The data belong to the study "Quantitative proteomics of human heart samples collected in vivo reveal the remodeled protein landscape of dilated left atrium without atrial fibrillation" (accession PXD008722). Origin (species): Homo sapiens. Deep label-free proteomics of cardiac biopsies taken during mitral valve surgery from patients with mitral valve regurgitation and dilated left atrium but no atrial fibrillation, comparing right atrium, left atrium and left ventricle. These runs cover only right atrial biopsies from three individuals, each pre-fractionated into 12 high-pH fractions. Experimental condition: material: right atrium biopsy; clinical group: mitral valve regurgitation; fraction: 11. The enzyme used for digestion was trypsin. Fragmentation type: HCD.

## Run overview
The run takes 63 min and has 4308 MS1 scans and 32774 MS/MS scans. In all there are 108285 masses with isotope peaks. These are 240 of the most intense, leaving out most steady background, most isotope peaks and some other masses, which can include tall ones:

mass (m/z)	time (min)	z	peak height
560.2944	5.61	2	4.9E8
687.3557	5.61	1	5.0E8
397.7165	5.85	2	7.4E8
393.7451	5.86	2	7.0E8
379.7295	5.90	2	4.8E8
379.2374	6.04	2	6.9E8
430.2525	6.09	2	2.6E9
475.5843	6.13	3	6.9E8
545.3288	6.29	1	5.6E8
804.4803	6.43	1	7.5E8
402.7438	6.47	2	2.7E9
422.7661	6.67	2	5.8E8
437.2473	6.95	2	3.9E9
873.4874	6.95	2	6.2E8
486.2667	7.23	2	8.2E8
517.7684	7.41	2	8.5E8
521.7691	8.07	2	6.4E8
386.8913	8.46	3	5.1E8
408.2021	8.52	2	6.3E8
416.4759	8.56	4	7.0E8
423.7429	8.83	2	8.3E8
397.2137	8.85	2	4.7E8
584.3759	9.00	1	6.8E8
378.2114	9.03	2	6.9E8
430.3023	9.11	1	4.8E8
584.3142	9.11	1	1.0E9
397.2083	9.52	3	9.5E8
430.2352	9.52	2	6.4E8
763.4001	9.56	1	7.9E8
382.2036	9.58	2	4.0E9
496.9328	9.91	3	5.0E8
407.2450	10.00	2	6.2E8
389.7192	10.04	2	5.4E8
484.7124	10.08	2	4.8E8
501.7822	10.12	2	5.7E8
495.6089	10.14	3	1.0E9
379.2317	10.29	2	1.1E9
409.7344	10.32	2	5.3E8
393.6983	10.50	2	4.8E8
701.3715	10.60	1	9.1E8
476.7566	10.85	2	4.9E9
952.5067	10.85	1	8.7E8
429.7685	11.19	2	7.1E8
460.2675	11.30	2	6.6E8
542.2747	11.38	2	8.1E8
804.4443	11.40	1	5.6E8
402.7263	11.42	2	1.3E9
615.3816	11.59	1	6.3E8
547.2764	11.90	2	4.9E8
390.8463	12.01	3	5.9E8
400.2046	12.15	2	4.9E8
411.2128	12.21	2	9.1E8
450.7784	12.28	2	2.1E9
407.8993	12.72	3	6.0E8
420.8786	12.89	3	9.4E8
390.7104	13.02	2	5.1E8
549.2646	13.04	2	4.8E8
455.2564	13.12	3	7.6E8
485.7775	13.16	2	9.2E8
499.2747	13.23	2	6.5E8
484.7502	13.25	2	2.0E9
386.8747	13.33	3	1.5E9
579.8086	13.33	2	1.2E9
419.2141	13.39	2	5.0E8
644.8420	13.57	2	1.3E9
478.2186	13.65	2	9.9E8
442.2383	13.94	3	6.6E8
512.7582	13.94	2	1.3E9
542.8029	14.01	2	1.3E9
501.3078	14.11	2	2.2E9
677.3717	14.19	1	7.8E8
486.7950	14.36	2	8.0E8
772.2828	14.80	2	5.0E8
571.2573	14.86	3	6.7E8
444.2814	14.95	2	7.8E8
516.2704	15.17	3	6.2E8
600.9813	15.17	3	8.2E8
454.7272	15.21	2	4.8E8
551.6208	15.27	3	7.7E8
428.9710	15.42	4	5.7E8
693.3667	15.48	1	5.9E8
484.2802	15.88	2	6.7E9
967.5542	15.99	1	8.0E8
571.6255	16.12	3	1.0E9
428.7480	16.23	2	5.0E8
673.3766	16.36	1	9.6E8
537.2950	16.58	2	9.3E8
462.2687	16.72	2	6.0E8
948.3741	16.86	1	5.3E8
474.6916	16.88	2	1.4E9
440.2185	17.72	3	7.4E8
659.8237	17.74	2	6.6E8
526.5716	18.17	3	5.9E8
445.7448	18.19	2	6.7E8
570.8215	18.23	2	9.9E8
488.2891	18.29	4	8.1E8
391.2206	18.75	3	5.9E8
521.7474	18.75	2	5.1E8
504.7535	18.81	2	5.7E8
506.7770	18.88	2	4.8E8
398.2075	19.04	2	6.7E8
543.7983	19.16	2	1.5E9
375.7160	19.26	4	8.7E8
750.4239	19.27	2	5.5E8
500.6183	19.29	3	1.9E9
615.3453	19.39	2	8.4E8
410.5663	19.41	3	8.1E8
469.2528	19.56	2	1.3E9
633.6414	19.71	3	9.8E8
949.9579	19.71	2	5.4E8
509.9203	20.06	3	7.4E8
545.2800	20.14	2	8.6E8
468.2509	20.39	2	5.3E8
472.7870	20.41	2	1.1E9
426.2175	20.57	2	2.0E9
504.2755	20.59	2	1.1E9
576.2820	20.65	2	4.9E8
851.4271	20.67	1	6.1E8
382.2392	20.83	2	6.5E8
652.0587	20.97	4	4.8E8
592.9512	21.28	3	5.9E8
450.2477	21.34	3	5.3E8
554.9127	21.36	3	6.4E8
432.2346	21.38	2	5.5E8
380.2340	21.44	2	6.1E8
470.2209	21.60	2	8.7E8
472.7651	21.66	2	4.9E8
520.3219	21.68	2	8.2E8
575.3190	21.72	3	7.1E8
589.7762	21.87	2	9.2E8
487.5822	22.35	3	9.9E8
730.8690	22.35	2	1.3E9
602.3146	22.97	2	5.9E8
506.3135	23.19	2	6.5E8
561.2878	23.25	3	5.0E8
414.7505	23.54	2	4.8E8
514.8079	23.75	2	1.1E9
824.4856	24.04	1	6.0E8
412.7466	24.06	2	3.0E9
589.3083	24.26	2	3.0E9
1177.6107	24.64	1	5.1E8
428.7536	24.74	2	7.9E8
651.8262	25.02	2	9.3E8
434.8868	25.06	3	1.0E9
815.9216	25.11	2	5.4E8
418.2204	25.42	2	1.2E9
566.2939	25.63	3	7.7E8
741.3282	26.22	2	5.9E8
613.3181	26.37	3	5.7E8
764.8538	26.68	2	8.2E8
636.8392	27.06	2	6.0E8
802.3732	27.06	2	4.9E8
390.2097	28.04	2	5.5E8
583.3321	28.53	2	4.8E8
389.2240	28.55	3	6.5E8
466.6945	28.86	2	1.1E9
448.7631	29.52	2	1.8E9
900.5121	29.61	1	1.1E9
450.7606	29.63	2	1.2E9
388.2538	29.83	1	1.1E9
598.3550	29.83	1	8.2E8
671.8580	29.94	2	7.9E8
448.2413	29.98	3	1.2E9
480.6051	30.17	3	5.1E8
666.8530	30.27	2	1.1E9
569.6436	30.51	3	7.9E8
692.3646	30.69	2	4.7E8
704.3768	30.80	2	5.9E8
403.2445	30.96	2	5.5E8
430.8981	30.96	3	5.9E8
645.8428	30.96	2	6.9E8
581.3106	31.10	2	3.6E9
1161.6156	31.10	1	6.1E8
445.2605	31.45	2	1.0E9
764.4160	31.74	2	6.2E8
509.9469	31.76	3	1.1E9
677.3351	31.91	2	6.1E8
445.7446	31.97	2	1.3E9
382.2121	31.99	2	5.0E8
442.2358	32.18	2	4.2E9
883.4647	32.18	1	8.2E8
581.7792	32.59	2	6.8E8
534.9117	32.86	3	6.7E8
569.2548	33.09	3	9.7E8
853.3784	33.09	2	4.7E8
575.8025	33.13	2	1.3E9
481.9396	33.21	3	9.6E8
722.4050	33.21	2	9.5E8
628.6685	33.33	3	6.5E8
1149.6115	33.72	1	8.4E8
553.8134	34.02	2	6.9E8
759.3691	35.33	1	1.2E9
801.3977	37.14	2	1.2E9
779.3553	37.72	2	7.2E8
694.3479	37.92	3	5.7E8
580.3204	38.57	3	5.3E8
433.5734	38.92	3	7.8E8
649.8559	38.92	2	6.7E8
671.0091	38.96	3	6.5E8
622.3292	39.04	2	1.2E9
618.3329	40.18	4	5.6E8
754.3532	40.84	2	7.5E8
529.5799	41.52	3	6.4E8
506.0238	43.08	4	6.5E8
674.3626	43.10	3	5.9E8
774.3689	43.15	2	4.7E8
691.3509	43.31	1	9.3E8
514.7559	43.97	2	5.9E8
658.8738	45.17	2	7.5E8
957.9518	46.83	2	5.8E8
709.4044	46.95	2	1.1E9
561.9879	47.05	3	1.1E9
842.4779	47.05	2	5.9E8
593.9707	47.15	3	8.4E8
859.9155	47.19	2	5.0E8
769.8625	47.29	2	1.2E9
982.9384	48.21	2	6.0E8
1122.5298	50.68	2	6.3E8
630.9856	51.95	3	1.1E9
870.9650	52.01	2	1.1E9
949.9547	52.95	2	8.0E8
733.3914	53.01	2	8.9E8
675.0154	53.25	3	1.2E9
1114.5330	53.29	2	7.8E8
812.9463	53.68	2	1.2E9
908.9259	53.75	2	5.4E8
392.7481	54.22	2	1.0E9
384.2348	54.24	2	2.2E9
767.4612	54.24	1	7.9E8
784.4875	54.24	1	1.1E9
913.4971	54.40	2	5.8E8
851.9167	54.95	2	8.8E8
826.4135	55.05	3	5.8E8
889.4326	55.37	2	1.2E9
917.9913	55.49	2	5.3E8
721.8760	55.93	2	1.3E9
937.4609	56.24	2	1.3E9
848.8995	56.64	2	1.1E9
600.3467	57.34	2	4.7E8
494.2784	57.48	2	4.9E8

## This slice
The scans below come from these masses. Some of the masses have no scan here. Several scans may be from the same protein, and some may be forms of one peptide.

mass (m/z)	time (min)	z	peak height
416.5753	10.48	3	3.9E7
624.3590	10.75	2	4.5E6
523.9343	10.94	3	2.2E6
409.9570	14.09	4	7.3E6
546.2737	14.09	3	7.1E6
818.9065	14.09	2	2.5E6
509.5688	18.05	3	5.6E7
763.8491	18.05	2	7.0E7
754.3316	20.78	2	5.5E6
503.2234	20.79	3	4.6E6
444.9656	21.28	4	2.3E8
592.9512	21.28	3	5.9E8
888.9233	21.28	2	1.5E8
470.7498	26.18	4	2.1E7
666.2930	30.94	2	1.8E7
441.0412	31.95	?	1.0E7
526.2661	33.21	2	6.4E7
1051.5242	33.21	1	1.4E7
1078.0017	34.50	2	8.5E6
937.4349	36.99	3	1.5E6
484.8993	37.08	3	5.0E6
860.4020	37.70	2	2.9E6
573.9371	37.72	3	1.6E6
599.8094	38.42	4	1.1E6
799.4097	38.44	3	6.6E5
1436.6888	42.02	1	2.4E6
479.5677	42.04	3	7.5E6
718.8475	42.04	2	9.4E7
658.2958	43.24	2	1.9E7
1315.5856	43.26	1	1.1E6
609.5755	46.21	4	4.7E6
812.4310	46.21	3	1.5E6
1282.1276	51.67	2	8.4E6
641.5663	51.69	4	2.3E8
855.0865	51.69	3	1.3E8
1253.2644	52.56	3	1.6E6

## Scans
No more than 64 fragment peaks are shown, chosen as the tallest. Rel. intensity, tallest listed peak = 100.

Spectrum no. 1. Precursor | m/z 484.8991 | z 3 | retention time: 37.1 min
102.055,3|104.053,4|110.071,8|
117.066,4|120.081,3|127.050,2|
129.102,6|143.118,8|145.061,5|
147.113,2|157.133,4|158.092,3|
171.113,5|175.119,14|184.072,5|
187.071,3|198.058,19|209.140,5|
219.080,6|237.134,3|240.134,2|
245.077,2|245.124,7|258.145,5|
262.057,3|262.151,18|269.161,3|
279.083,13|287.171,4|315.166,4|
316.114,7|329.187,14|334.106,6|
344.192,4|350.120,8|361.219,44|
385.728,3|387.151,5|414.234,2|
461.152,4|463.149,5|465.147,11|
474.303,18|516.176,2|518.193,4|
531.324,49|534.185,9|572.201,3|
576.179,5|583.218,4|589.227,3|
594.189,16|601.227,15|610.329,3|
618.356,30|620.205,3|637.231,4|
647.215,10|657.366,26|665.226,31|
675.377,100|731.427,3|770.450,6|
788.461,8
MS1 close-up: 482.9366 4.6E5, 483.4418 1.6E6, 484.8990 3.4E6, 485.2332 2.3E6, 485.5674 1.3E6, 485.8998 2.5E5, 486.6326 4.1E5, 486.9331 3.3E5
Peaks accounted for: 175.119 y1 +R, 262.151 y2 +S, 361.219 y3 +V, 474.303 y4 +L, 531.324 y5 +G, 618.356 y6 +S, 675.377 y7 +G, 788.461 y8 +L, 279.083 b2 +M[Oxidation]M, 350.120 b3 +A, 465.147 b4 +D, 594.189 b5 +E, 665.226 b6 +A, 158.092 y1-NH3, 245.124 y2-NH3, 344.192 y3-NH3, 657.366 y7-H2O, 329.187 y7-H2O++, 770.450 y8-H2O, 385.728 y8-H2O++, 576.179 b5-H2O, 601.227 b6-CH4SO, 647.215 b6-H2O, 637.231 a6, 117.066 internal GS-CO, 127.050 internal GS-H2O, 143.118 internal LG-CO, 145.061 internal GS, 171.113 internal LG, 187.071 internal AD, 240.134 internal LGS-H2O, 245.077 internal DE, 258.145 internal LGS, 315.166 internal LGSG, 316.114 internal ADE, 387.151 internal ADEA, 102.055 imm E, 104.053 imm M
Top candidate: M[Oxidation]MADEALGSGLVSR
Match confidence: low
Alternative assignments: MM[Oxidation]ADEALGSGLVSR - low

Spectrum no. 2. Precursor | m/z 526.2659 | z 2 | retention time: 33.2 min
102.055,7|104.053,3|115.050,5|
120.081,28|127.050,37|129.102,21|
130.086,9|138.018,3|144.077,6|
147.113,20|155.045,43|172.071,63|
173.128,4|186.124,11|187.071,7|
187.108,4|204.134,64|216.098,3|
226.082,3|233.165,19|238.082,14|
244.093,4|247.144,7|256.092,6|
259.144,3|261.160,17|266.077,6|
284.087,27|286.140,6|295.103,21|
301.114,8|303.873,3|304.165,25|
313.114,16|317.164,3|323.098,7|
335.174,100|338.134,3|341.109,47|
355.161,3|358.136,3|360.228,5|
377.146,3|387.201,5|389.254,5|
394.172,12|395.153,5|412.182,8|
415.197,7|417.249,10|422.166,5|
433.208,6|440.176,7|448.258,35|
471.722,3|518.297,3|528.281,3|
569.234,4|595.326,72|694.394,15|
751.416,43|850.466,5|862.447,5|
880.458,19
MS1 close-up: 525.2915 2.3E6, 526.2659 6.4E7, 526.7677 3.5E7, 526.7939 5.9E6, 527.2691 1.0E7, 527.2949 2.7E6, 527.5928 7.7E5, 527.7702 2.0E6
Peaks accounted for: 147.113 y1 +K, 204.134 y2 +G, 335.174 y3 +M, 448.258 y4 +I, 595.326 y5 +F, 694.394 y6 +V, 751.416 y7 +G, 880.458 y8 +E, 172.071 b2 +GN, 301.114 b3 +E, 358.136 b4 +G, 129.102 y1-H2O, 130.086 y1-NH3, 186.124 y2-H2O, 187.108 y2-NH3, 317.164 y3-H2O, 862.447 y8-H2O, 155.045 b2-NH3, 284.087 b3-NH3, 341.109 b4-NH3, 440.176 b5-NH3, 144.077 a2, 187.071 internal EG, 216.098 internal NE-CO, 226.082 internal NE-H2O, 233.165 internal FI-CO, 244.093 internal NE, 247.144 internal VF, 261.160 internal FI, 286.140 internal EGV, 304.165 internal GVF, 360.228 internal VFI, 417.249 internal GVFI, 433.208 internal EGVF, 102.055 imm E, 104.053 imm M, 120.081 imm F
Top candidate: GNEGVFIMGK
Match confidence: very high

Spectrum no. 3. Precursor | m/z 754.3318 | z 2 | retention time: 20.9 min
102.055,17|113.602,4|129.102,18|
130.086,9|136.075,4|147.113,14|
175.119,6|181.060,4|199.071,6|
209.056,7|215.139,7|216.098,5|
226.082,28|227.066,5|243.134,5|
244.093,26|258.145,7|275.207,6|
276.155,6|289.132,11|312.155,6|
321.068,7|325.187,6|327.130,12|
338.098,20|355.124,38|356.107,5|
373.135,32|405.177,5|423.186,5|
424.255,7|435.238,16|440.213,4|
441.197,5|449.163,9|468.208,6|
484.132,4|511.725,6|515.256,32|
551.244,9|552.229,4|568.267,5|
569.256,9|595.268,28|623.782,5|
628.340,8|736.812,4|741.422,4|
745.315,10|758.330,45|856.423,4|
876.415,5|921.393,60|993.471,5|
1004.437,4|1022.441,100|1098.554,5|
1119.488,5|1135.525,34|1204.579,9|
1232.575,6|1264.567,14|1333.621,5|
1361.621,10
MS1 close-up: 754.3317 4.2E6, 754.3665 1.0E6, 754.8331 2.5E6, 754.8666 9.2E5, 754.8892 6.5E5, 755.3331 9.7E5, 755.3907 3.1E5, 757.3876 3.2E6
Peaks accounted for: 147.113 y1 +K, 275.207 y2 +K, 435.238 y3 +C[Carbamidomethyl], 595.268 y4 +C[Carbamidomethyl], 758.330 y5 +Y, 921.393 y6 +Y, 1022.441 y7 +T, 511.725 y7++, 1135.525 y8 +L, 568.267 y8++, 1264.567 y9 +E, 244.093 b2 +EN, 373.135 b3 +E, 129.102 y1-H2O, 130.086 y1-NH3, 1004.437 y7-H2O, 623.782 y9-H2O++, 226.082 b2-H2O, 227.066 b2-NH3, 355.124 b3-H2O, 356.107 b3-NH3, 468.208 b4-H2O, 569.256 b5-H2O, 102.055 a1, 216.098 a2, 215.139 internal LT, 243.134 internal EL, 289.132 internal C[Carbamidomethyl]K, 321.068 internal C[Carbamidomethyl]C[Carbamidomethyl], 449.163 internal C[Carbamidomethyl]C[Carbamidomethyl]K, 484.132 internal YC[Carbamidomethyl]C[Carbamidomethyl], 136.075 imm Y
Top candidate: ENELTYYC[Carbamidomethyl]C[Carbamidomethyl]KK
Match confidence: very high

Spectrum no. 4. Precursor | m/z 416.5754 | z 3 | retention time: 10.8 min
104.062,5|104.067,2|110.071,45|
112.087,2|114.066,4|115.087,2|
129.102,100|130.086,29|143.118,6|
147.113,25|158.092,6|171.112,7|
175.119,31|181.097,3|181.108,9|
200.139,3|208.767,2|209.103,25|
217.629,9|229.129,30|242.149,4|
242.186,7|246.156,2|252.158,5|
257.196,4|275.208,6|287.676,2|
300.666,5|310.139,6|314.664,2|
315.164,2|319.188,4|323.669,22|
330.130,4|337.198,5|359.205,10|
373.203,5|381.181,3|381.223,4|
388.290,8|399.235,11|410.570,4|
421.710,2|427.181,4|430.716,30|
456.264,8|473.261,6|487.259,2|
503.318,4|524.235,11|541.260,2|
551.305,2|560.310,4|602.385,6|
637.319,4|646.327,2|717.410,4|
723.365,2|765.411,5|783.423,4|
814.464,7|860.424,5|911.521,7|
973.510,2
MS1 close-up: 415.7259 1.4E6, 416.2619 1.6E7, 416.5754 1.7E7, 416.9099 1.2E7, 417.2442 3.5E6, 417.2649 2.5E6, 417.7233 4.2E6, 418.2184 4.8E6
Peaks accounted for: 147.113 y1 +K, 275.208 y2 +K, 388.290 y3 +L, 503.318 y4 +D, 602.385 y5 +V, 717.410 y6 +D, 814.464 y7 +P, 911.521 y8 +P, 456.264 y8++, 209.103 b2 +HA, 337.198 b3 +K, 217.629 b4++ +P, 646.327 b6 +PD, 323.669 b6++, 373.203 b7++ +V, 860.424 b8 +D, 430.716 b8++, 973.510 b9 +L, 487.259 b9++, 551.305 b10++ +K, 129.102 y1-H2O, 130.086 y1-NH3, 257.196 y2-H2O, 319.188 b3-H2O, 314.664 b6-H2O++, 421.710 b8-H2O++, 181.108 a2, 410.570 prec-H2O+++, 200.139 internal AK, 242.186 internal LK, 310.139 internal PPD, 330.130 internal DVD, 427.181 internal PDVD, 524.235 internal PPDVD, 637.319 internal PPDVDL, 110.071 imm H
Top candidate: HAKPPDVDLKK
Match confidence: very high

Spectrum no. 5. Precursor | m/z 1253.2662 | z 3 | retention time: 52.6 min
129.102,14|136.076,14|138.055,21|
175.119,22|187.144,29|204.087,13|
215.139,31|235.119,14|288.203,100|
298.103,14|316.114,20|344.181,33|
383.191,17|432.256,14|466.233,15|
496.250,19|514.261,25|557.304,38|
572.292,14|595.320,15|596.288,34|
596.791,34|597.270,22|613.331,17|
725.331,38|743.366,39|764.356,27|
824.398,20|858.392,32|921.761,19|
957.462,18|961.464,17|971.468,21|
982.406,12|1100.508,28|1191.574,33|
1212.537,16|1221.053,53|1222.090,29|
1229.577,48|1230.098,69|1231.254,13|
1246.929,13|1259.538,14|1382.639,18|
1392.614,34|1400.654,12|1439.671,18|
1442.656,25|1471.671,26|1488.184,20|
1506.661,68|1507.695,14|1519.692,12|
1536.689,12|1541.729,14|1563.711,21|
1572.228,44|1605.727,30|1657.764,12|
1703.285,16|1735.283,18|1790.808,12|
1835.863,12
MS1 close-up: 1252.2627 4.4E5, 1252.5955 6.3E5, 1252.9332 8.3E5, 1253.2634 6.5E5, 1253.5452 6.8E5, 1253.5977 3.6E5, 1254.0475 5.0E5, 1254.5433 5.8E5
Peaks accounted for: 175.119 y1 +R, 288.203 y2 +L, 557.304 y5 +PGD, 743.366 y7 +GE, 858.392 y8 +D, 957.462 y9 +V, 1191.574 y11 +PH, 596.288 y11++, 1563.711 y15, 215.139 b2 +TL, 344.181 b3 +E, 572.292 b5 +VE, 1790.808 b33++, 187.144 a2, 298.103 internal EGE-H2O, 316.114 internal EGE, 383.191 internal EPGV, 136.076 imm Y, 596.791 y11++ iso1
Top candidate: TLEVEIEPGVRDGM[Oxidation]EYPFIGEGEPHVDGEPGDLR picked at isotope +3
Match confidence: moderate
Alternative assignments: TLEVEIEP[Oxidation]GVRDGMEYPFIGEGEPHVDGEPGDLR picked at isotope +3 - very low

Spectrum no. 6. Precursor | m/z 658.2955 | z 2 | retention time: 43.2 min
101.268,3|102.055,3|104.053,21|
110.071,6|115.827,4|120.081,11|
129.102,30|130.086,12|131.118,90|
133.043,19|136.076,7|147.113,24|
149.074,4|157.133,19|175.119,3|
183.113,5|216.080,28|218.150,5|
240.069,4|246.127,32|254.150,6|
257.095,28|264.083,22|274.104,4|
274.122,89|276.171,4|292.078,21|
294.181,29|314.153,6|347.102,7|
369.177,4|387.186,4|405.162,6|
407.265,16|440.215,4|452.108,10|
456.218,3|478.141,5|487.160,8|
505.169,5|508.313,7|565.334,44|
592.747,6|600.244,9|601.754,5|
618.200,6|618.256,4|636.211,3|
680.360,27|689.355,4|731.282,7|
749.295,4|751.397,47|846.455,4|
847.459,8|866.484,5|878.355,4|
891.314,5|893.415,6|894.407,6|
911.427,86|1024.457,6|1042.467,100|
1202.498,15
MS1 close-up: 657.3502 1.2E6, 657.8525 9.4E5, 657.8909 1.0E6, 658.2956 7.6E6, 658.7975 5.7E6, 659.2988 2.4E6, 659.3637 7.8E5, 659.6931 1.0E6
Peaks accounted for: 147.113 y1 +K, 294.181 y2 +F, 407.265 y3 +L, 508.313 y4 +T, 565.334 y5 +G, 680.360 y6 +D, 751.397 y7 +A, 911.427 y8 +C[Carbamidomethyl], 456.218 y8++, 1042.467 y9 +M, 1202.498 y10 +C[Carbamidomethyl], 601.754 y10++, 274.122 b2 +LC[Carbamidomethyl], 405.162 b3 +M, 129.102 y1-H2O, 130.086 y1-NH3, 276.171 y2-H2O, 893.415 y8-H2O, 894.407 y8-NH3, 1024.457 y9-H2O, 592.747 y10-H2O++, 891.314 b8-H2O, 246.127 a2, 264.083 internal C[Carbamidomethyl]M-CO, 274.104 internal DGT, 292.078 internal C[Carbamidomethyl]M, 347.102 internal C[Carbamidomethyl]AD, 387.186 internal DGTL, 452.108 internal C[Carbamidomethyl]MC[Carbamidomethyl], 478.141 internal MC[Carbamidomethyl]AD, 104.053 imm M, 120.081 imm F, 133.043 imm C(cam)
Top candidate: LC[Carbamidomethyl]MC[Carbamidomethyl]ADGTLFK
Match confidence: very high

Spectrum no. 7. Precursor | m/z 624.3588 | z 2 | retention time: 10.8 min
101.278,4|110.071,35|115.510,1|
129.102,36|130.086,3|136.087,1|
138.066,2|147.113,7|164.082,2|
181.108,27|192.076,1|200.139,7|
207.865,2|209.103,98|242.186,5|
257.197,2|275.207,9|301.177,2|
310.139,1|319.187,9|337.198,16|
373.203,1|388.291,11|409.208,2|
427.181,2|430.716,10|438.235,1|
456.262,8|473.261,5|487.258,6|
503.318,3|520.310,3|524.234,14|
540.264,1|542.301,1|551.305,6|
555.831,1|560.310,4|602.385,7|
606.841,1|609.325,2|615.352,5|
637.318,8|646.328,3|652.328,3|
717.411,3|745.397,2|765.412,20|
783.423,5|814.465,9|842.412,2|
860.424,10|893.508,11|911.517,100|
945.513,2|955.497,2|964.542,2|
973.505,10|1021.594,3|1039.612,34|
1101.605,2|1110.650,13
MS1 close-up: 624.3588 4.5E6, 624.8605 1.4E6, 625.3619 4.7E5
The same neutral mass as scan 4, in a different charge state and at about the same time. The peaks in common include scan 4's y2, y3, y4, y5, y6, y7, y8 and y8++.
Peaks accounted for: 147.113 y1 +K, 275.207 y2 +K, 388.291 y3 +L, 503.318 y4 +D, 602.385 y5 +V, 717.411 y6 +D, 814.465 y7 +P, 911.517 y8 +P, 456.262 y8++, 1039.612 y9 +K, 520.310 y9++, 1110.650 y10 +A, 555.831 y10++, 209.103 b2 +HA, 337.198 b3 +K, 646.328 b6 +PPD, 745.397 b7 +V, 373.203 b7++, 860.424 b8 +D, 430.716 b8++, 973.505 b9 +L, 487.258 b9++, 1101.605 b10 +K, 551.305 b10++, 129.102 y1-H2O, 130.086 y1-NH3, 257.197 y2-H2O, 893.508 y8-H2O, 1021.594 y9-H2O, 319.187 b3-H2O, 842.412 b8-H2O, 955.497 b9-H2O, 542.301 b10-H2O++, 181.108 a2, 945.513 a9, 615.352 prec-H2O++, 200.139 internal AK, 242.186 internal LK, 310.139 internal PPD, 409.208 internal PPDV, 427.181 internal PDVD, 438.235 internal KPPD, 524.234 internal PPDVD, 540.264 internal PDVDL, 637.318 internal PPDVDL, 110.071 imm H
Top candidate: HAKPPDVDLKK
Match confidence: very high

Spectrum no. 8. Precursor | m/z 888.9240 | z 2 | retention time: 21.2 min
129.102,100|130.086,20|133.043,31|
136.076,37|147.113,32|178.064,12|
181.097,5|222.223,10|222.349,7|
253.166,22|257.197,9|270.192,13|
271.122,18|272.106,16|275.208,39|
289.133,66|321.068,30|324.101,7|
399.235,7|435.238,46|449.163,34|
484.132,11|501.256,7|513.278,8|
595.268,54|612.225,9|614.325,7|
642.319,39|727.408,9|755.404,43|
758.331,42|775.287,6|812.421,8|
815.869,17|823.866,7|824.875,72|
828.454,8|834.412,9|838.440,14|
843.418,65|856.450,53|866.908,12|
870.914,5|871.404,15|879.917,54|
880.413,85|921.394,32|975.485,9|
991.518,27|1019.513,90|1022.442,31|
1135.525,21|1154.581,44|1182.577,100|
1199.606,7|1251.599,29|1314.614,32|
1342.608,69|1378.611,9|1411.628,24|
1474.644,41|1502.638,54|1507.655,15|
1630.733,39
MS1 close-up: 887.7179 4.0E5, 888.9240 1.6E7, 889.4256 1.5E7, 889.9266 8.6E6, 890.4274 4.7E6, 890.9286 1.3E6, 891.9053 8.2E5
Against scan 3, the neutral mass is about 269.18 Da heavier. Recurring here: scan 3's y1, y2, y3, y4, y5, y6, y7 and y8. Shifted by that mass: that scan's b2 to 513.278 (b4 here), b3 to 642.319 (b5 here).
Peaks accounted for: 147.113 y1 +K, 275.208 y2 +K, 435.238 y3 +C[Carbamidomethyl], 595.268 y4 +C[Carbamidomethyl], 758.331 y5 +Y, 921.394 y6 +Y, 1022.442 y7 +T, 1135.525 y8 +L, 1378.611 y10 +NE, 1507.655 y11 +E, 270.192 b2 +LR, 399.235 b3 +E, 513.278 b4 +N, 642.319 b5 +E, 755.404 b6 +L, 856.450 b7 +T, 1019.513 b8 +Y, 1182.577 b9 +Y, 1342.608 b10 +C[Carbamidomethyl], 1502.638 b11 +C[Carbamidomethyl], 1630.733 b12 +K, 815.869 b12++, 129.102 y1-H2O, 130.086 y1-NH3, 257.197 y2-H2O, 823.866 y12-NH3++, 253.166 b2-NH3, 838.440 b7-H2O, 501.256 b8-H2O++, 614.325 a5, 727.408 a6, 828.454 a7, 991.518 a8, 1154.581 a9, 1314.614 a10, 1474.644 a11, 879.917 prec-H2O++, 880.413 prec-NH3++, 289.133 internal C[Carbamidomethyl]K, 321.068 internal C[Carbamidomethyl]C[Carbamidomethyl], 324.101 internal YC[Carbamidomethyl], 449.163 internal C[Carbamidomethyl]C[Carbamidomethyl]K, 484.132 internal YC[Carbamidomethyl]C[Carbamidomethyl], 612.225 internal YC[Carbamidomethyl]C[Carbamidomethyl]K, 133.043 imm C(cam), 136.076 imm Y
Top candidate: LRENELTYYC[Carbamidomethyl]C[Carbamidomethyl]KK
Match confidence: very high

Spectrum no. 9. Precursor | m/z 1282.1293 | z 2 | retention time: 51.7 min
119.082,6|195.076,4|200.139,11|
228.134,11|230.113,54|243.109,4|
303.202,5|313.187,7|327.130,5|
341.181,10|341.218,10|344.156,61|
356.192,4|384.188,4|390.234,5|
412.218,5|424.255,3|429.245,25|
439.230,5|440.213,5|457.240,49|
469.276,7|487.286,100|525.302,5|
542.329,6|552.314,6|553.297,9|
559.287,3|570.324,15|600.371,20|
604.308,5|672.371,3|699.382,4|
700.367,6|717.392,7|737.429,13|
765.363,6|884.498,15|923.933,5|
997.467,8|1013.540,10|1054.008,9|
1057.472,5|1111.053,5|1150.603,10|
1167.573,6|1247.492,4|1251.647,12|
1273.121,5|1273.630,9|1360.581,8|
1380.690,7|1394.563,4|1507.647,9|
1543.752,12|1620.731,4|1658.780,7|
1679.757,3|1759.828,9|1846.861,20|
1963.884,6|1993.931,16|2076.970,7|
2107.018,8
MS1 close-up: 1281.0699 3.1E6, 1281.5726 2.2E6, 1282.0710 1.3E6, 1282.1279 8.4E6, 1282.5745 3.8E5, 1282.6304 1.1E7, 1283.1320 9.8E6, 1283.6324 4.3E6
Peaks accounted for: 303.202 y3 +GVK, 390.234 y4 +S, 487.286 y5 +P, 600.371 y6 +L, 737.429 y7 +H, 884.498 y8 +F, 1013.540 y9 +E, 1150.603 y10 +H, 1251.647 y11 +T, 1380.690 y12 +E, 1543.752 y13 +Y, 1658.780 y14 +D, 1759.828 y15 +T, 1846.861 y16 +S, 923.933 y16++, 1993.931 y17 +F, 997.467 y17++, 2107.018 y18 +L, 1054.008 y18++, 1167.573 y20++ +NI, 230.113 b2 +TQ, 344.156 b3 +N, 457.240 b4 +I, 570.324 b5 +L, 717.392 b6 +F, 1679.757 b14, 1963.884 b16 +FH, 2076.970 b17 +L, 469.276 y5-H2O, 327.130 b3-NH3, 439.230 b4-H2O, 440.213 b4-NH3, 552.314 b5-H2O, 553.297 b5-NH3, 699.382 b6-H2O, 700.367 b6-NH3, 429.245 a4, 542.329 a5, 1273.121 prec-H2O++, 200.139 internal NI-CO, 228.134 internal NI, 243.109 internal QN, 341.181 internal PSGV, 341.218 internal NIL, 356.192 internal QNI, 1273.630 prec-H2O++ iso1
Top candidate: TQNILFSTDYETHEFHLPSGVK
Match confidence: very high

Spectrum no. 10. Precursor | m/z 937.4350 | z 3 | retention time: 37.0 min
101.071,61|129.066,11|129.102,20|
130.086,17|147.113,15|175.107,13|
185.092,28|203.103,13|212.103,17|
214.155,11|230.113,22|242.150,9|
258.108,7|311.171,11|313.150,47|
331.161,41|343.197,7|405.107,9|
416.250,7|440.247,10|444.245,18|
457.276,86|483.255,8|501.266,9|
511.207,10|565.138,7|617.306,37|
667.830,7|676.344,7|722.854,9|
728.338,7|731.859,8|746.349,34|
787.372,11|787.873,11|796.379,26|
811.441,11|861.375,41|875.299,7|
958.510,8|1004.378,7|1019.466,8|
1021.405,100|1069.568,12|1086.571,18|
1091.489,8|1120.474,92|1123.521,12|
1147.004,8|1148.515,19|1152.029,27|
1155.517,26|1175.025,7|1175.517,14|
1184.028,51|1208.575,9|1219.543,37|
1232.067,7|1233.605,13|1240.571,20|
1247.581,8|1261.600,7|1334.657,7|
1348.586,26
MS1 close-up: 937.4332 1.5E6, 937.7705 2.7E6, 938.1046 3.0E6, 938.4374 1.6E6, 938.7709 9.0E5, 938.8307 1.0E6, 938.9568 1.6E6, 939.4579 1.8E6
Peaks accounted for: 147.113 y1 +K, 457.276 y4 +PNV, 617.306 y5 +C[Carbamidomethyl], 746.349 y6 +E, 861.375 y7 +D, 1021.405 y8 +C[Carbamidomethyl], 511.207 y8++, 1120.474 y9 +V, 1219.543 y10 +V, 1348.586 y11 +E, 1155.517 y19++, 1184.028 y20++ +G, 1240.571 y21++ +L, 203.103 b2 +TT, 331.161 b3 +Q, 444.245 b4 +L, 501.266 b5 +G, 811.441 b8 +PGR, 958.510 b9 +F, 1086.571 b10 +Q, 1233.605 b11 +M[Oxidation], 1334.657 b12 +T, 667.830 b12++, 731.859 b13++ +Q, 796.379 b14++ +E, 129.102 y1-H2O, 130.086 y1-NH3, 343.197 y3-NH3, 440.247 y4-NH3, 728.338 y6-H2O, 1004.378 y8-NH3, 1123.521 y19-CH4SO++, 1147.004 y19-NH3++, 1152.029 y20-CH4SO++, 1175.025 y20-H2O++, 1175.517 y20-NH3++, 1208.575 y21-CH4SO++, 1232.067 y21-NH3++, 185.092 b2-H2O, 313.150 b3-H2O, 483.255 b5-H2O, 722.854 b13-H2O++, 787.372 b14-H2O++, 787.873 b14-NH3++, 175.107 a2, 416.250 a4, 212.103 internal PN, 214.155 internal QL-CO, 230.113 internal TQ, 242.150 internal QL, 258.108 internal QE, 311.171 internal PNV, 405.107 internal C[Carbamidomethyl]DE, 565.138 internal C[Carbamidomethyl]DEC[Carbamidomethyl], 101.071 imm Q
Top candidate: TTQLGPGRFQM[Oxidation]TQEVVC[Carbamidomethyl]DEC[Carbamidomethyl]PNVK
Match confidence: very high

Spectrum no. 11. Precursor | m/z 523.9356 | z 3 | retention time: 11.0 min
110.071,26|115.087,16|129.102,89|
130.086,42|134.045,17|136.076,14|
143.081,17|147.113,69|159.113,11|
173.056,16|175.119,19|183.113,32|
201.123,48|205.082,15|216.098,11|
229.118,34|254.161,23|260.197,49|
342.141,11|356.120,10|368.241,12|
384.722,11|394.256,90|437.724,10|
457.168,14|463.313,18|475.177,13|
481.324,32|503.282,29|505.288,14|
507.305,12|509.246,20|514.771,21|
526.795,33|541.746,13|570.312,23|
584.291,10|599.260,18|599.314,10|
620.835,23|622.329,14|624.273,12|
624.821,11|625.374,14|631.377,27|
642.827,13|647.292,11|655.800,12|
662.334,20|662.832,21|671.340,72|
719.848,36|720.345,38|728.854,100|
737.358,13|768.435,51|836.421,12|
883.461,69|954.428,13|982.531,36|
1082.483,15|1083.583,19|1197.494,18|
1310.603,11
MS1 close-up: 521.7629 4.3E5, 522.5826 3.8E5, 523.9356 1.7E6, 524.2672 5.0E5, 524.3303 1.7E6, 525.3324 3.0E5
Peaks accounted for: 147.113 y1 +K, 260.197 y2 +I, 503.282 y4 +NE, 631.377 y5 +K, 768.435 y6 +H, 384.722 y6++, 883.461 y7 +D, 982.531 y8 +V, 1083.583 y9 +T, 599.314 y10++ +N, 642.827 y11++ +S, 671.340 y12++ +G, 728.854 y13++ +D, 229.118 b2 +ID, 1310.603 b12, 655.800 b12++, 129.102 y1-H2O, 130.086 y1-NH3, 662.334 y12-H2O++, 662.832 y12-NH3++, 719.848 y13-H2O++, 720.345 y13-NH3++, 647.292 b12-NH3++, 201.123 a2, 173.056 internal DG, 216.098 internal NT, 509.246 internal HKNE, 110.071 imm H
Top candidate: IDGSNTVDHKNEIK
Match confidence: very high

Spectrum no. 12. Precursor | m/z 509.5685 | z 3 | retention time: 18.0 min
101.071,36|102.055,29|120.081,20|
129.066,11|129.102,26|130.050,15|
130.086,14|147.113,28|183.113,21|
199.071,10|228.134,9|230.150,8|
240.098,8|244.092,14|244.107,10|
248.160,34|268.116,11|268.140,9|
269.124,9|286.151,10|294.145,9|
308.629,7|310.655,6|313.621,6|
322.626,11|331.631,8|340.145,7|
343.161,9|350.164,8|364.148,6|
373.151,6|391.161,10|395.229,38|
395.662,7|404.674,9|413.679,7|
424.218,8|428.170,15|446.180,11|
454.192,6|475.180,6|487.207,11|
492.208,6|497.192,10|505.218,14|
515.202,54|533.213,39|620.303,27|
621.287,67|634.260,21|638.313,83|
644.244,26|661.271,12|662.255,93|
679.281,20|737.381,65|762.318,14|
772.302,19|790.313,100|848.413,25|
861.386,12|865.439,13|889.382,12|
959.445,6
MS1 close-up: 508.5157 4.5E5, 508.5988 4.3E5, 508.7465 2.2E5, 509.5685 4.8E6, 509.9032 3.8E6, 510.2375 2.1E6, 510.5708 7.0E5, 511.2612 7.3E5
Peaks accounted for: 147.113 y1 +K, 248.160 y2 +T, 395.229 y3 +F, 638.313 y5 +QD, 737.381 y6 +V, 865.439 y7 +Q, 286.151 b2 +ER, 446.180 b3 +C[Carbamidomethyl], 533.213 b4 +S, 662.255 b5 +E, 331.631 b5++, 790.313 b6 +Q, 395.662 b6++, 889.382 b7 +V, 129.102 y1-H2O, 130.086 y1-NH3, 230.150 y2-H2O, 620.303 y5-H2O, 310.655 y5-H2O++, 848.413 y7-NH3, 424.218 y7-H2O++, 268.140 b2-H2O, 269.124 b2-NH3, 428.170 b3-H2O, 515.202 b4-H2O, 644.244 b5-H2O, 322.626 b5-H2O++, 772.302 b6-H2O, 102.055 a1, 505.218 a4, 634.260 a5, 762.318 a6, 861.386 a7, 228.134 internal QV, 244.092 internal QD, 343.161 internal VQD, 364.148 internal DFT, 391.161 internal QDF, 492.208 internal QDFT, 101.071 imm Q, 120.081 imm F
Top candidate: ERC[Carbamidomethyl]SEQVQDFTK
Match confidence: very high

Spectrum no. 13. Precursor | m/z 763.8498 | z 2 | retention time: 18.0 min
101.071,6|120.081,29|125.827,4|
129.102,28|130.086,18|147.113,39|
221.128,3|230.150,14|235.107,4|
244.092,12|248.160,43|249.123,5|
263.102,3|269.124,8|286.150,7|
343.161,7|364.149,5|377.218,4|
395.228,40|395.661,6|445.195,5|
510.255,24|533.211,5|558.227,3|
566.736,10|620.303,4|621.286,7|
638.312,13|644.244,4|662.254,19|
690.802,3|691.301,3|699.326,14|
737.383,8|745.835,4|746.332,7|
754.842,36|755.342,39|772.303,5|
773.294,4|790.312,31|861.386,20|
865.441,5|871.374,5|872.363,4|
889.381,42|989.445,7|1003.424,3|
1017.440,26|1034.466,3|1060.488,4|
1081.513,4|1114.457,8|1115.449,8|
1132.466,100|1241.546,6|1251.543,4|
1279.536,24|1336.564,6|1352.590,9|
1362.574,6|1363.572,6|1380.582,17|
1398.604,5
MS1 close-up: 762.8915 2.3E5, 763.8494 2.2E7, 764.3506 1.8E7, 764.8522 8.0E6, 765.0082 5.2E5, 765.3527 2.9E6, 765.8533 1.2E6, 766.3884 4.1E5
Same neutral mass as scan 12, in a different charge state and at about the same time. Shared peaks include that scan's b6++, b7, y1, y2, y3, y5, y6 and y7.
Peaks accounted for: 147.113 y1 +K, 248.160 y2 +T, 395.228 y3 +F, 510.255 y4 +D, 638.312 y5 +Q, 737.383 y6 +V, 865.441 y7 +Q, 1081.513 y9 +SE, 1241.546 y10 +C[Carbamidomethyl], 699.326 y11++ +R, 286.150 b2 +ER, 533.211 b4 +C[Carbamidomethyl]S, 662.254 b5 +E, 790.312 b6 +Q, 395.661 b6++, 889.381 b7 +V, 445.195 b7++, 1017.440 b8 +Q, 1132.466 b9 +D, 566.736 b9++, 1279.536 b10 +F, 1380.582 b11 +T, 129.102 y1-H2O, 130.086 y1-NH3, 230.150 y2-H2O, 377.218 y3-H2O, 620.303 y5-H2O, 269.124 b2-NH3, 644.244 b5-H2O, 772.303 b6-H2O, 773.294 b6-NH3, 871.374 b7-H2O, 872.363 b7-NH3, 1114.457 b9-H2O, 1115.449 b9-NH3, 558.227 b9-NH3++, 1362.574 b11-H2O, 861.386 a7, 989.445 a8, 1251.543 a10, 1352.590 a11, 754.842 prec-H2O++, 221.128 internal FT-CO, 235.107 internal DF-CO, 244.092 internal QD, 249.123 internal FT, 263.102 internal DF, 343.161 internal VQD, 364.149 internal DFT, 101.071 imm Q, 120.081 imm F, 755.342 prec-H2O++ iso1, 1363.572 b11-H2O iso1
Top candidate: ERC[Carbamidomethyl]SEQVQDFTK
Match confidence: very high

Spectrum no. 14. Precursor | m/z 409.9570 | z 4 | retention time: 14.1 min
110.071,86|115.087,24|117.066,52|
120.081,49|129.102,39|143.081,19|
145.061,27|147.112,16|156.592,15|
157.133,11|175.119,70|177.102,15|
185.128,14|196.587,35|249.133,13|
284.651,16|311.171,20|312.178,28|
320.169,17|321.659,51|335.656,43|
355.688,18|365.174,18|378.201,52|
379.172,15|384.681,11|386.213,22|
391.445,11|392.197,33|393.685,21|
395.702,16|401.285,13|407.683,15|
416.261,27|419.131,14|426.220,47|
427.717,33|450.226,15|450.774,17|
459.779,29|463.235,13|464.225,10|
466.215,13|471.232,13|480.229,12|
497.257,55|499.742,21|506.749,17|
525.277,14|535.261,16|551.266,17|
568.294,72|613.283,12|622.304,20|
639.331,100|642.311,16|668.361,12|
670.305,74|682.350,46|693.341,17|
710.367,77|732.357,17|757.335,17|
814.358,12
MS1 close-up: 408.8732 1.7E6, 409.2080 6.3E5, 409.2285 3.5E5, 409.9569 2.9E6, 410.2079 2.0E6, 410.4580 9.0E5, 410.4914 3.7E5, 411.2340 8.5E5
Peaks accounted for: 175.119 y1 +R, 312.178 y2 +H, 156.592 y2++, 426.220 y3 +N, 497.257 y4 +A, 249.133 y4++, 568.294 y5 +A, 284.651 y5++, 639.331 y6 +A, 320.169 y6++, 710.367 y7 +A, 355.688 y7++, 395.702 y15++++, 145.061 b2 +GS, 814.358 b8, 407.683 b8++, 464.225 b9++ +L, 499.742 b10++ +A, 535.261 b11++ +A, 480.229 y4-NH3, 551.266 y5-NH3, 622.304 y6-NH3, 693.341 y7-NH3, 117.066 a2, 115.087 internal AA-CO, 143.081 internal AA, 157.133 internal LA-CO, 185.128 internal LA, 466.215 internal DRGH, 110.071 imm H, 120.081 imm F
Top candidate: GSGFDRGHLAAAANHR
Match confidence: very high

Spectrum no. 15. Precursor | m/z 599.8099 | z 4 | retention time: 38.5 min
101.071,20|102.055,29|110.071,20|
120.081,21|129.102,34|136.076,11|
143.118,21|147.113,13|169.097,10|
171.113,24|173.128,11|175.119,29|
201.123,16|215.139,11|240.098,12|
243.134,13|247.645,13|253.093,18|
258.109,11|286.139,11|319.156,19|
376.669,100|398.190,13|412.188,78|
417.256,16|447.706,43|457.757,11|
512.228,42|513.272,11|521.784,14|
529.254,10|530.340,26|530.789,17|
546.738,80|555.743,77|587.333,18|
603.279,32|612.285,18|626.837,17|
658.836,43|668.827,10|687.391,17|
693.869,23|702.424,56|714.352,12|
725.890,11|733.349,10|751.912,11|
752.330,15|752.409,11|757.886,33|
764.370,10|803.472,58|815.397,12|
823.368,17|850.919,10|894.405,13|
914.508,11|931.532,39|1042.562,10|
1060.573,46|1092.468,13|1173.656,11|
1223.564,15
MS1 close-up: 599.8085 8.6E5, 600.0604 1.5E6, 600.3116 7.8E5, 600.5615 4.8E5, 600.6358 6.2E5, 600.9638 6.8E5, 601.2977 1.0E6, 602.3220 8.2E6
Peaks accounted for: 175.119 y1 +R, 417.256 y3 +NK, 530.340 y4 +L, 702.424 y6 +TA, 803.472 y7 +T, 931.532 y8 +Q, 1060.573 y9 +E, 530.789 y9++, 1173.656 y10 +I, 587.333 y10++, 687.391 y12++ +SL, 751.912 y13++ +E, 319.156 b5++, 752.330 b6 +D, 376.669 b6++, 823.368 b7 +A, 412.188 b7++, 894.405 b8 +A, 447.706 b8++, 512.228 b9++ +E, 555.743 b10++ +S, 1223.564 b11 +L, 612.285 b11++, 668.827 b12++ +I, 733.349 b13++ +E, 914.508 y8-NH3, 457.757 y8-NH3++, 1042.562 y9-H2O, 521.784 y9-H2O++, 1092.468 b10-H2O, 546.738 b10-H2O++, 603.279 b11-H2O++, 173.128 internal SL-CO, 201.123 internal SL, 215.139 internal IE-CO, 240.098 internal EQ-H2O, 243.134 internal IE, 253.093 internal DH, 258.109 internal EQ, 101.071 imm Q, 102.055 imm E, 110.071 imm H, 752.409 y13++ iso1
Top candidate: LRDHDDAAESLIEQTTALNKR
Match confidence: very high

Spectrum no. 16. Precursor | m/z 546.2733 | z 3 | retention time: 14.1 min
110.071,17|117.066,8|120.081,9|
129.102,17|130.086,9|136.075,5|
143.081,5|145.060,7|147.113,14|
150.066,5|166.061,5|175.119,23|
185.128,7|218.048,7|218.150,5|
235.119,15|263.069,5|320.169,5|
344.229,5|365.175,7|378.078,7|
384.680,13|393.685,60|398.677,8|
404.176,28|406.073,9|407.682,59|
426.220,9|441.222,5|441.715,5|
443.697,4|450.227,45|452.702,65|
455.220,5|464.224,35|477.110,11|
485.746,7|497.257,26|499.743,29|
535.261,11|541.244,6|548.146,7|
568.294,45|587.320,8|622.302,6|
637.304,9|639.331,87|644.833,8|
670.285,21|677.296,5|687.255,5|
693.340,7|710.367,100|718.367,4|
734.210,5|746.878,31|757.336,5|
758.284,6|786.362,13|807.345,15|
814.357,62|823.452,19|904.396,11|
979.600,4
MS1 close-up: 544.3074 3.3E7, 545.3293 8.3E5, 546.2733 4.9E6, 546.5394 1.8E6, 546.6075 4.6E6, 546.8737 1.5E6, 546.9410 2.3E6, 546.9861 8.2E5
Same neutral mass as scan 14, at another charge and at about the same time. Shared peaks include that scan's b11++, y1, y3, y4, y5, y6, y6++ and y7.
Peaks accounted for: 175.119 y1 +R, 426.220 y3 +NH, 497.257 y4 +A, 568.294 y5 +A, 639.331 y6 +A, 320.169 y6++, 710.367 y7 +A, 823.452 y8 +L, 587.320 y11++ +RGH, 644.833 y12++ +D, 718.367 y13++ +F, 746.878 y14++ +G, 145.060 b2 +GS, 677.296 b7, 814.357 b8 +H, 407.682 b8++, 464.224 b9++ +L, 499.743 b10++ +A, 535.261 b11++ +A, 622.302 y6-NH3, 693.340 y7-NH3, 398.677 b8-H2O++, 455.220 b9-H2O++, 117.066 a2, 786.362 a8, 143.081 internal AA, 185.128 internal LA, 110.071 imm H, 120.081 imm F
Top candidate: GSGFDRGHLAAAANHR
Match confidence: very high

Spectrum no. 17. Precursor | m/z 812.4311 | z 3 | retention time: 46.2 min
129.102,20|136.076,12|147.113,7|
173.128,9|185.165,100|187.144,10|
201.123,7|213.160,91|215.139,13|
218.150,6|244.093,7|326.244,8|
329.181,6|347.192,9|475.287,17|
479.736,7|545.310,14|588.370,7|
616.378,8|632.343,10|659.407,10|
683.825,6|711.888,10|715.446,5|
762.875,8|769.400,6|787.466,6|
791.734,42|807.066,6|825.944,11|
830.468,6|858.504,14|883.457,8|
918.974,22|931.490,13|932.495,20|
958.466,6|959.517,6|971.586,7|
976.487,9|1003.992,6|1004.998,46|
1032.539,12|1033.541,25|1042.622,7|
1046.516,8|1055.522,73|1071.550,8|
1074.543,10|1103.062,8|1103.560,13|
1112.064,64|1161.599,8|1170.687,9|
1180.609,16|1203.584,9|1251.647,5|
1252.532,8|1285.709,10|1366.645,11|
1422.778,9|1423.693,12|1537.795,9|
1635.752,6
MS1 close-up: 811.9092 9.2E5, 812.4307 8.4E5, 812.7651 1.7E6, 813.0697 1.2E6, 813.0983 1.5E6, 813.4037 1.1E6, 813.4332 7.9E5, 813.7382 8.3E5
Peaks accounted for: 147.113 y1 +K, 218.150 y2 +A, 347.192 y3 +E, 475.287 y4 +K, 588.370 y5 +I, 659.407 y6 +A, 787.466 y7 +Q, 858.504 y8 +A, 971.586 y9 +L, 1042.622 y10 +A, 1170.687 y11 +Q, 1285.709 y12 +D, 1422.778 y13 +H, 711.888 y13++, 1537.795 y14 +D, 769.400 y14++, 825.944 y15++ +I, 883.457 y16++ +D, 918.974 y17++ +A, 976.487 y18++ +D, 1004.998 y19++ +G, 1055.522 y20++ +T, 1112.064 y21++ +I, 1161.599 y22++ +V, 213.160 b2 +IV, 326.244 b3 +I, 129.102 y1-H2O, 201.123 y2-NH3, 329.181 y3-H2O, 1046.516 y20-H2O++, 1103.062 y21-H2O++, 1103.560 y21-NH3++, 185.165 a2, 187.144 internal IT-CO, 215.139 internal IT, 244.093 internal DQ
Top candidate: IVITGDADIDHDQALAQAIKEAK
Match confidence: very high

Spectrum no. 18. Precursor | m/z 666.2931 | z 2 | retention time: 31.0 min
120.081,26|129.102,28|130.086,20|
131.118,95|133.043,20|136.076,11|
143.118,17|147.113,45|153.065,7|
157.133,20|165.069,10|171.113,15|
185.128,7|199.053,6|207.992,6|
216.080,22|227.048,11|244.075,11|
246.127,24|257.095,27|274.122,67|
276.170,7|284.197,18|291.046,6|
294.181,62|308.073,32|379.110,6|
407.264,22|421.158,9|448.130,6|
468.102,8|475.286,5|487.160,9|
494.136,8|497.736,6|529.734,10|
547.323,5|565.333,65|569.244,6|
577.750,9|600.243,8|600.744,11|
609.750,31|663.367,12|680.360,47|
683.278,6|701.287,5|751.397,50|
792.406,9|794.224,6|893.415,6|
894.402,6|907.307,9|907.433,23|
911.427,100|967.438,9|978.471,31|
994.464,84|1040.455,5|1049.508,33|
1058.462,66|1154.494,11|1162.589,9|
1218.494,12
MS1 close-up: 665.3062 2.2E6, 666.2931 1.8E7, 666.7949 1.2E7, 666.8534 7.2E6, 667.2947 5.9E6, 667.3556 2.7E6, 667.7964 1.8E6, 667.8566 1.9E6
Compared with scan 6, this peptide measures about 16.00 Da heavier. Recurring here: scan 6's b2, y1, y2, y3, y5, y6, y7 and y8. Shifted by that mass, divided by the ion's charge: scan 6's b3 to 421.158, y9 to 1058.462, y10 to 1218.494, y10++ to 609.750.
Peaks accounted for: 147.113 y1 +K, 294.181 y2 +F, 407.264 y3 +L, 565.333 y5 +GT, 680.360 y6 +D, 751.397 y7 +A, 911.427 y8 +C[Carbamidomethyl], 1058.462 y9 +M[Oxidation], 529.734 y9++, 1218.494 y10 +C[Carbamidomethyl], 609.750 y10++, 274.122 b2 +LC[Carbamidomethyl], 421.158 b3 +M[Oxidation], 129.102 y1-H2O, 130.086 y1-NH3, 276.170 y2-H2O, 547.323 y5-H2O, 893.415 y8-H2O, 894.402 y8-NH3, 994.464 y9-CH4SO, 1040.455 y9-H2O, 497.736 y9-CH4SO++, 1154.494 y10-CH4SO, 577.750 y10-CH4SO++, 600.744 y10-H2O++, 907.307 b8-H2O, 246.127 a2, 308.073 internal C[Carbamidomethyl]M[Oxidation], 379.110 internal M[Oxidation]C[Carbamidomethyl]A, 468.102 internal C[Carbamidomethyl]M[Oxidation]C[Carbamidomethyl], 494.136 internal M[Oxidation]C[Carbamidomethyl]AD, 120.081 imm F, 133.043 imm C(cam)
Top candidate: LC[Carbamidomethyl]M[Oxidation]C[Carbamidomethyl]ADGTLFK
Match confidence: very high
Likely also present: GILAADESTGSIAK (2+), giving 171.113 b2, 284.197 b3, 475.286 y5, 663.367 y7, 792.406 y8, 907.433 y9, 978.471 y10, 1049.508 y11, 1162.589 y12

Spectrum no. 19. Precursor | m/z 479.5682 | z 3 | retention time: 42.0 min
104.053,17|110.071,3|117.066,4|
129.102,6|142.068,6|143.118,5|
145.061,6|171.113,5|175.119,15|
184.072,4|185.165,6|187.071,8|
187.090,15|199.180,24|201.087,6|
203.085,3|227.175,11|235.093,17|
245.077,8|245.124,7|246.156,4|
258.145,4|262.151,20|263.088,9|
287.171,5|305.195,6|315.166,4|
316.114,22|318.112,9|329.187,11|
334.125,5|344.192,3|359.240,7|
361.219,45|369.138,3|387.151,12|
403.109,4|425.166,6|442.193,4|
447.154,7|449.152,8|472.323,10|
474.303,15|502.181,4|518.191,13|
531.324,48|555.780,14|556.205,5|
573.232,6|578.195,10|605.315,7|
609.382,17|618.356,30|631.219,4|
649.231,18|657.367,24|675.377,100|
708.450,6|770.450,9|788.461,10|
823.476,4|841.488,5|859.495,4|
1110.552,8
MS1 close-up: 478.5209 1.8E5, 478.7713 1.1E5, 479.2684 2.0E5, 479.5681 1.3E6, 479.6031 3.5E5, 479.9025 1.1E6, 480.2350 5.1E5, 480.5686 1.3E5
Peaks accounted for: 175.119 y1 +R, 262.151 y2 +S, 361.219 y3 +V, 474.303 y4 +L, 531.324 y5 +G, 618.356 y6 +S, 675.377 y7 +G, 788.461 y8 +L, 859.495 y9 +A, 263.088 b2 +MM, 334.125 b3 +A, 449.152 b4 +D, 578.195 b5 +E, 649.231 b6 +A, 245.124 y2-NH3, 344.192 y3-NH3, 657.367 y7-H2O, 329.187 y7-H2O++, 770.450 y8-H2O, 841.488 y9-H2O, 245.077 b2-H2O, 316.114 b3-H2O, 631.219 b6-H2O, 235.093 a2, 117.066 internal GS-CO, 143.118 internal LG-CO, 145.061 internal GS, 171.113 internal LG, 187.071 internal AD, 201.087 internal EA, 203.085 internal MA, 258.145 internal LGS, 315.166 internal LGSG, 318.112 internal MAD, 387.151 internal ADEA, 447.154 internal MADE, 104.053 imm M
Top candidate: MMADEALGSGLVSR
Match confidence: very high

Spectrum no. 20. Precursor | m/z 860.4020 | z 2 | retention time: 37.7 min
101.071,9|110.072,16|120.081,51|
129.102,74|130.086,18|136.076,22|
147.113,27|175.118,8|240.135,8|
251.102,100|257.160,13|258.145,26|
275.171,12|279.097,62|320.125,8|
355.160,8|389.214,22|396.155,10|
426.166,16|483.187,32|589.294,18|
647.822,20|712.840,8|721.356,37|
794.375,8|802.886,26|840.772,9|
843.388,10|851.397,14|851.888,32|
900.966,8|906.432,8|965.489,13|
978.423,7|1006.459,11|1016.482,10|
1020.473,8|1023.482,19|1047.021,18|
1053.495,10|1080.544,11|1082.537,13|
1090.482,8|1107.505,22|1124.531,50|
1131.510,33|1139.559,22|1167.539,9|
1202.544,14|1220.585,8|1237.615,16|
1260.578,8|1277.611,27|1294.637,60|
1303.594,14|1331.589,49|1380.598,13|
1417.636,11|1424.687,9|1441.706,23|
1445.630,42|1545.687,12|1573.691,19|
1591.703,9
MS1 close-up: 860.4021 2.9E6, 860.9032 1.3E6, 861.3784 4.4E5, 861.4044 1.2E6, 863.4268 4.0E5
Peaks accounted for: 147.113 y1 +K, 275.171 y2 +Q, 389.214 y3 +N, 589.294 y5 +AE, 1023.482 y8 +YRD, 1124.531 y9 +T, 1237.615 y10 +L, 1294.637 y11 +G, 647.822 y11++, 1441.706 y12 +F, 721.356 y12++, 802.886 y13++ +Y, 279.097 b2 +DY, 426.166 b3 +F, 483.187 b4 +G, 1016.482 b8, 1131.510 b9 +D, 1202.544 b10 +A, 1331.589 b11 +E, 1445.630 b12 +N, 1573.691 b13 +Q, 129.102 y1-H2O, 130.086 y1-NH3, 257.160 y2-H2O, 258.145 y2-NH3, 843.388 y7-NH3, 1006.459 y8-NH3, 1107.505 y9-NH3, 1220.585 y10-NH3, 1277.611 y11-NH3, 1424.687 y12-NH3, 712.840 y12-NH3++, 794.375 y13-NH3++, 251.102 a2, 1303.594 a11, 1417.636 a12, 1545.687 a13, 851.397 prec-H2O++, 851.888 prec-NH3++, 101.071 imm Q, 120.081 imm F, 136.076 imm Y
Top candidate: DYFGLTYRDAENQK
Match confidence: very high

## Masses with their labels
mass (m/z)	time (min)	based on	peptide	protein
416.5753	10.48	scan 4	HAKPPDVDLKK	CLGN
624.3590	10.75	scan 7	HAKPPDVDLKK	CLGN
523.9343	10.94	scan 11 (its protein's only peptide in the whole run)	IDGSNTVDHKNEIK	XRN1 (rests on one peptide)
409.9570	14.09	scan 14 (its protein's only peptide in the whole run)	GSGFDRGHLAAAANHR	ENDOG (rests on one peptide)
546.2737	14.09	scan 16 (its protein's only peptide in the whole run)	GSGFDRGHLAAAANHR	ENDOG (rests on one peptide)
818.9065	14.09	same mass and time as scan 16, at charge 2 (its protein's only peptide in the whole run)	GSGFDRGHLAAAANHR	ENDOG (rests on one peptide)
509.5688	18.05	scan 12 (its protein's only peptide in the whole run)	ERC[Carbamidomethyl]SEQVQDFTK	CMC1 (rests on one peptide)
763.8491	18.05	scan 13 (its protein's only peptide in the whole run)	ERC[Carbamidomethyl]SEQVQDFTK	CMC1 (rests on one peptide)
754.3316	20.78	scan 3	ENELTYYC[Carbamidomethyl]C[Carbamidomethyl]KK	CD59
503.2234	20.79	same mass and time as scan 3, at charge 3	ENELTYYC[Carbamidomethyl]C[Carbamidomethyl]KK	CD59
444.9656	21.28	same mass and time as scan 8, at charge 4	LRENELTYYC[Carbamidomethyl]C[Carbamidomethyl]KK	CD59
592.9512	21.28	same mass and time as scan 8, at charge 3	LRENELTYYC[Carbamidomethyl]C[Carbamidomethyl]KK	CD59
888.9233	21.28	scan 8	LRENELTYYC[Carbamidomethyl]C[Carbamidomethyl]KK	CD59
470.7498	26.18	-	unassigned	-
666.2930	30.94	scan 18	LC[Carbamidomethyl]M[Oxidation]C[Carbamidomethyl]ADGTLFK	SGCB
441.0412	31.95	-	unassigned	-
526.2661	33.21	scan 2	GNEGVFIMGK	SGCB
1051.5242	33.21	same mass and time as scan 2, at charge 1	GNEGVFIMGK	SGCB
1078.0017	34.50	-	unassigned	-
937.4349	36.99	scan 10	TTQLGPGRFQM[Oxidation]TQEVVC[Carbamidomethyl]DEC[Carbamidomethyl]PNVK	DNAJB11
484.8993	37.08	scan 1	M[Oxidation]MADEALGSGLVSR (site uncertain)	ECH1
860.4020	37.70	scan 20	DYFGLTYRDAENQK	EPB41L3
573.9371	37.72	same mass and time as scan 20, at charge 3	DYFGLTYRDAENQK	EPB41L3
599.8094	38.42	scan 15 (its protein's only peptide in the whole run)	LRDHDDAAESLIEQTTALNKR	FGFR1OP2 (rests on one peptide)
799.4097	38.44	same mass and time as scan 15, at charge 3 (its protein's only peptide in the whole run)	LRDHDDAAESLIEQTTALNKR	FGFR1OP2 (rests on one peptide)
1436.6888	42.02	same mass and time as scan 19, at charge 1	MMADEALGSGLVSR	ECH1
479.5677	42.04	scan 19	MMADEALGSGLVSR	ECH1
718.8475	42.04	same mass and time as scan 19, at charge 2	MMADEALGSGLVSR	ECH1
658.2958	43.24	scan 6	LC[Carbamidomethyl]MC[Carbamidomethyl]ADGTLFK	SGCB
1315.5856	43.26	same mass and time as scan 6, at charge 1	LC[Carbamidomethyl]MC[Carbamidomethyl]ADGTLFK	SGCB
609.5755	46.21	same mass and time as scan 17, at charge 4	IVITGDADIDHDQALAQAIKEAK	EPB41L3
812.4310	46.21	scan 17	IVITGDADIDHDQALAQAIKEAK	EPB41L3
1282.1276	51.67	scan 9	TQNILFSTDYETHEFHLPSGVK	SGCB
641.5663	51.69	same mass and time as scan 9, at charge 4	TQNILFSTDYETHEFHLPSGVK	SGCB
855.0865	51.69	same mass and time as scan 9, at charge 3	TQNILFSTDYETHEFHLPSGVK	SGCB
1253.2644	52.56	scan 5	TLEVEIEPGVRDGM[Oxidation]EYPFIGEGEPHVDGEPGDLR picked at isotope +3 (site uncertain)	DNAJB11

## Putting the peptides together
- Scans 2, 6, 9 and 18: 3 peptides of Beta-sarcoglycan (SGCB, Q16585). These scans cover residues 175-196, 228-237 and 287-297 of its 318 residues.
- Scans 3 and 8: 2 peptides of CD59 glycoprotein (CD59, P13987). These scans cover residues 79-91 of its 128 residues.
- Scans 5 and 10: 2 peptides of DnaJ homolog subfamily B member 11 (DNAJB11, Q9UBS4). These scans cover residues 177-200 and 207-240 of its 358 residues.
- Scans 17 and 20: 2 peptides of Band 4.1-like protein 3 (EPB41L3, Q9Y2J2). These scans cover residues 149-162 and 1039-1061 of its 1087 residues.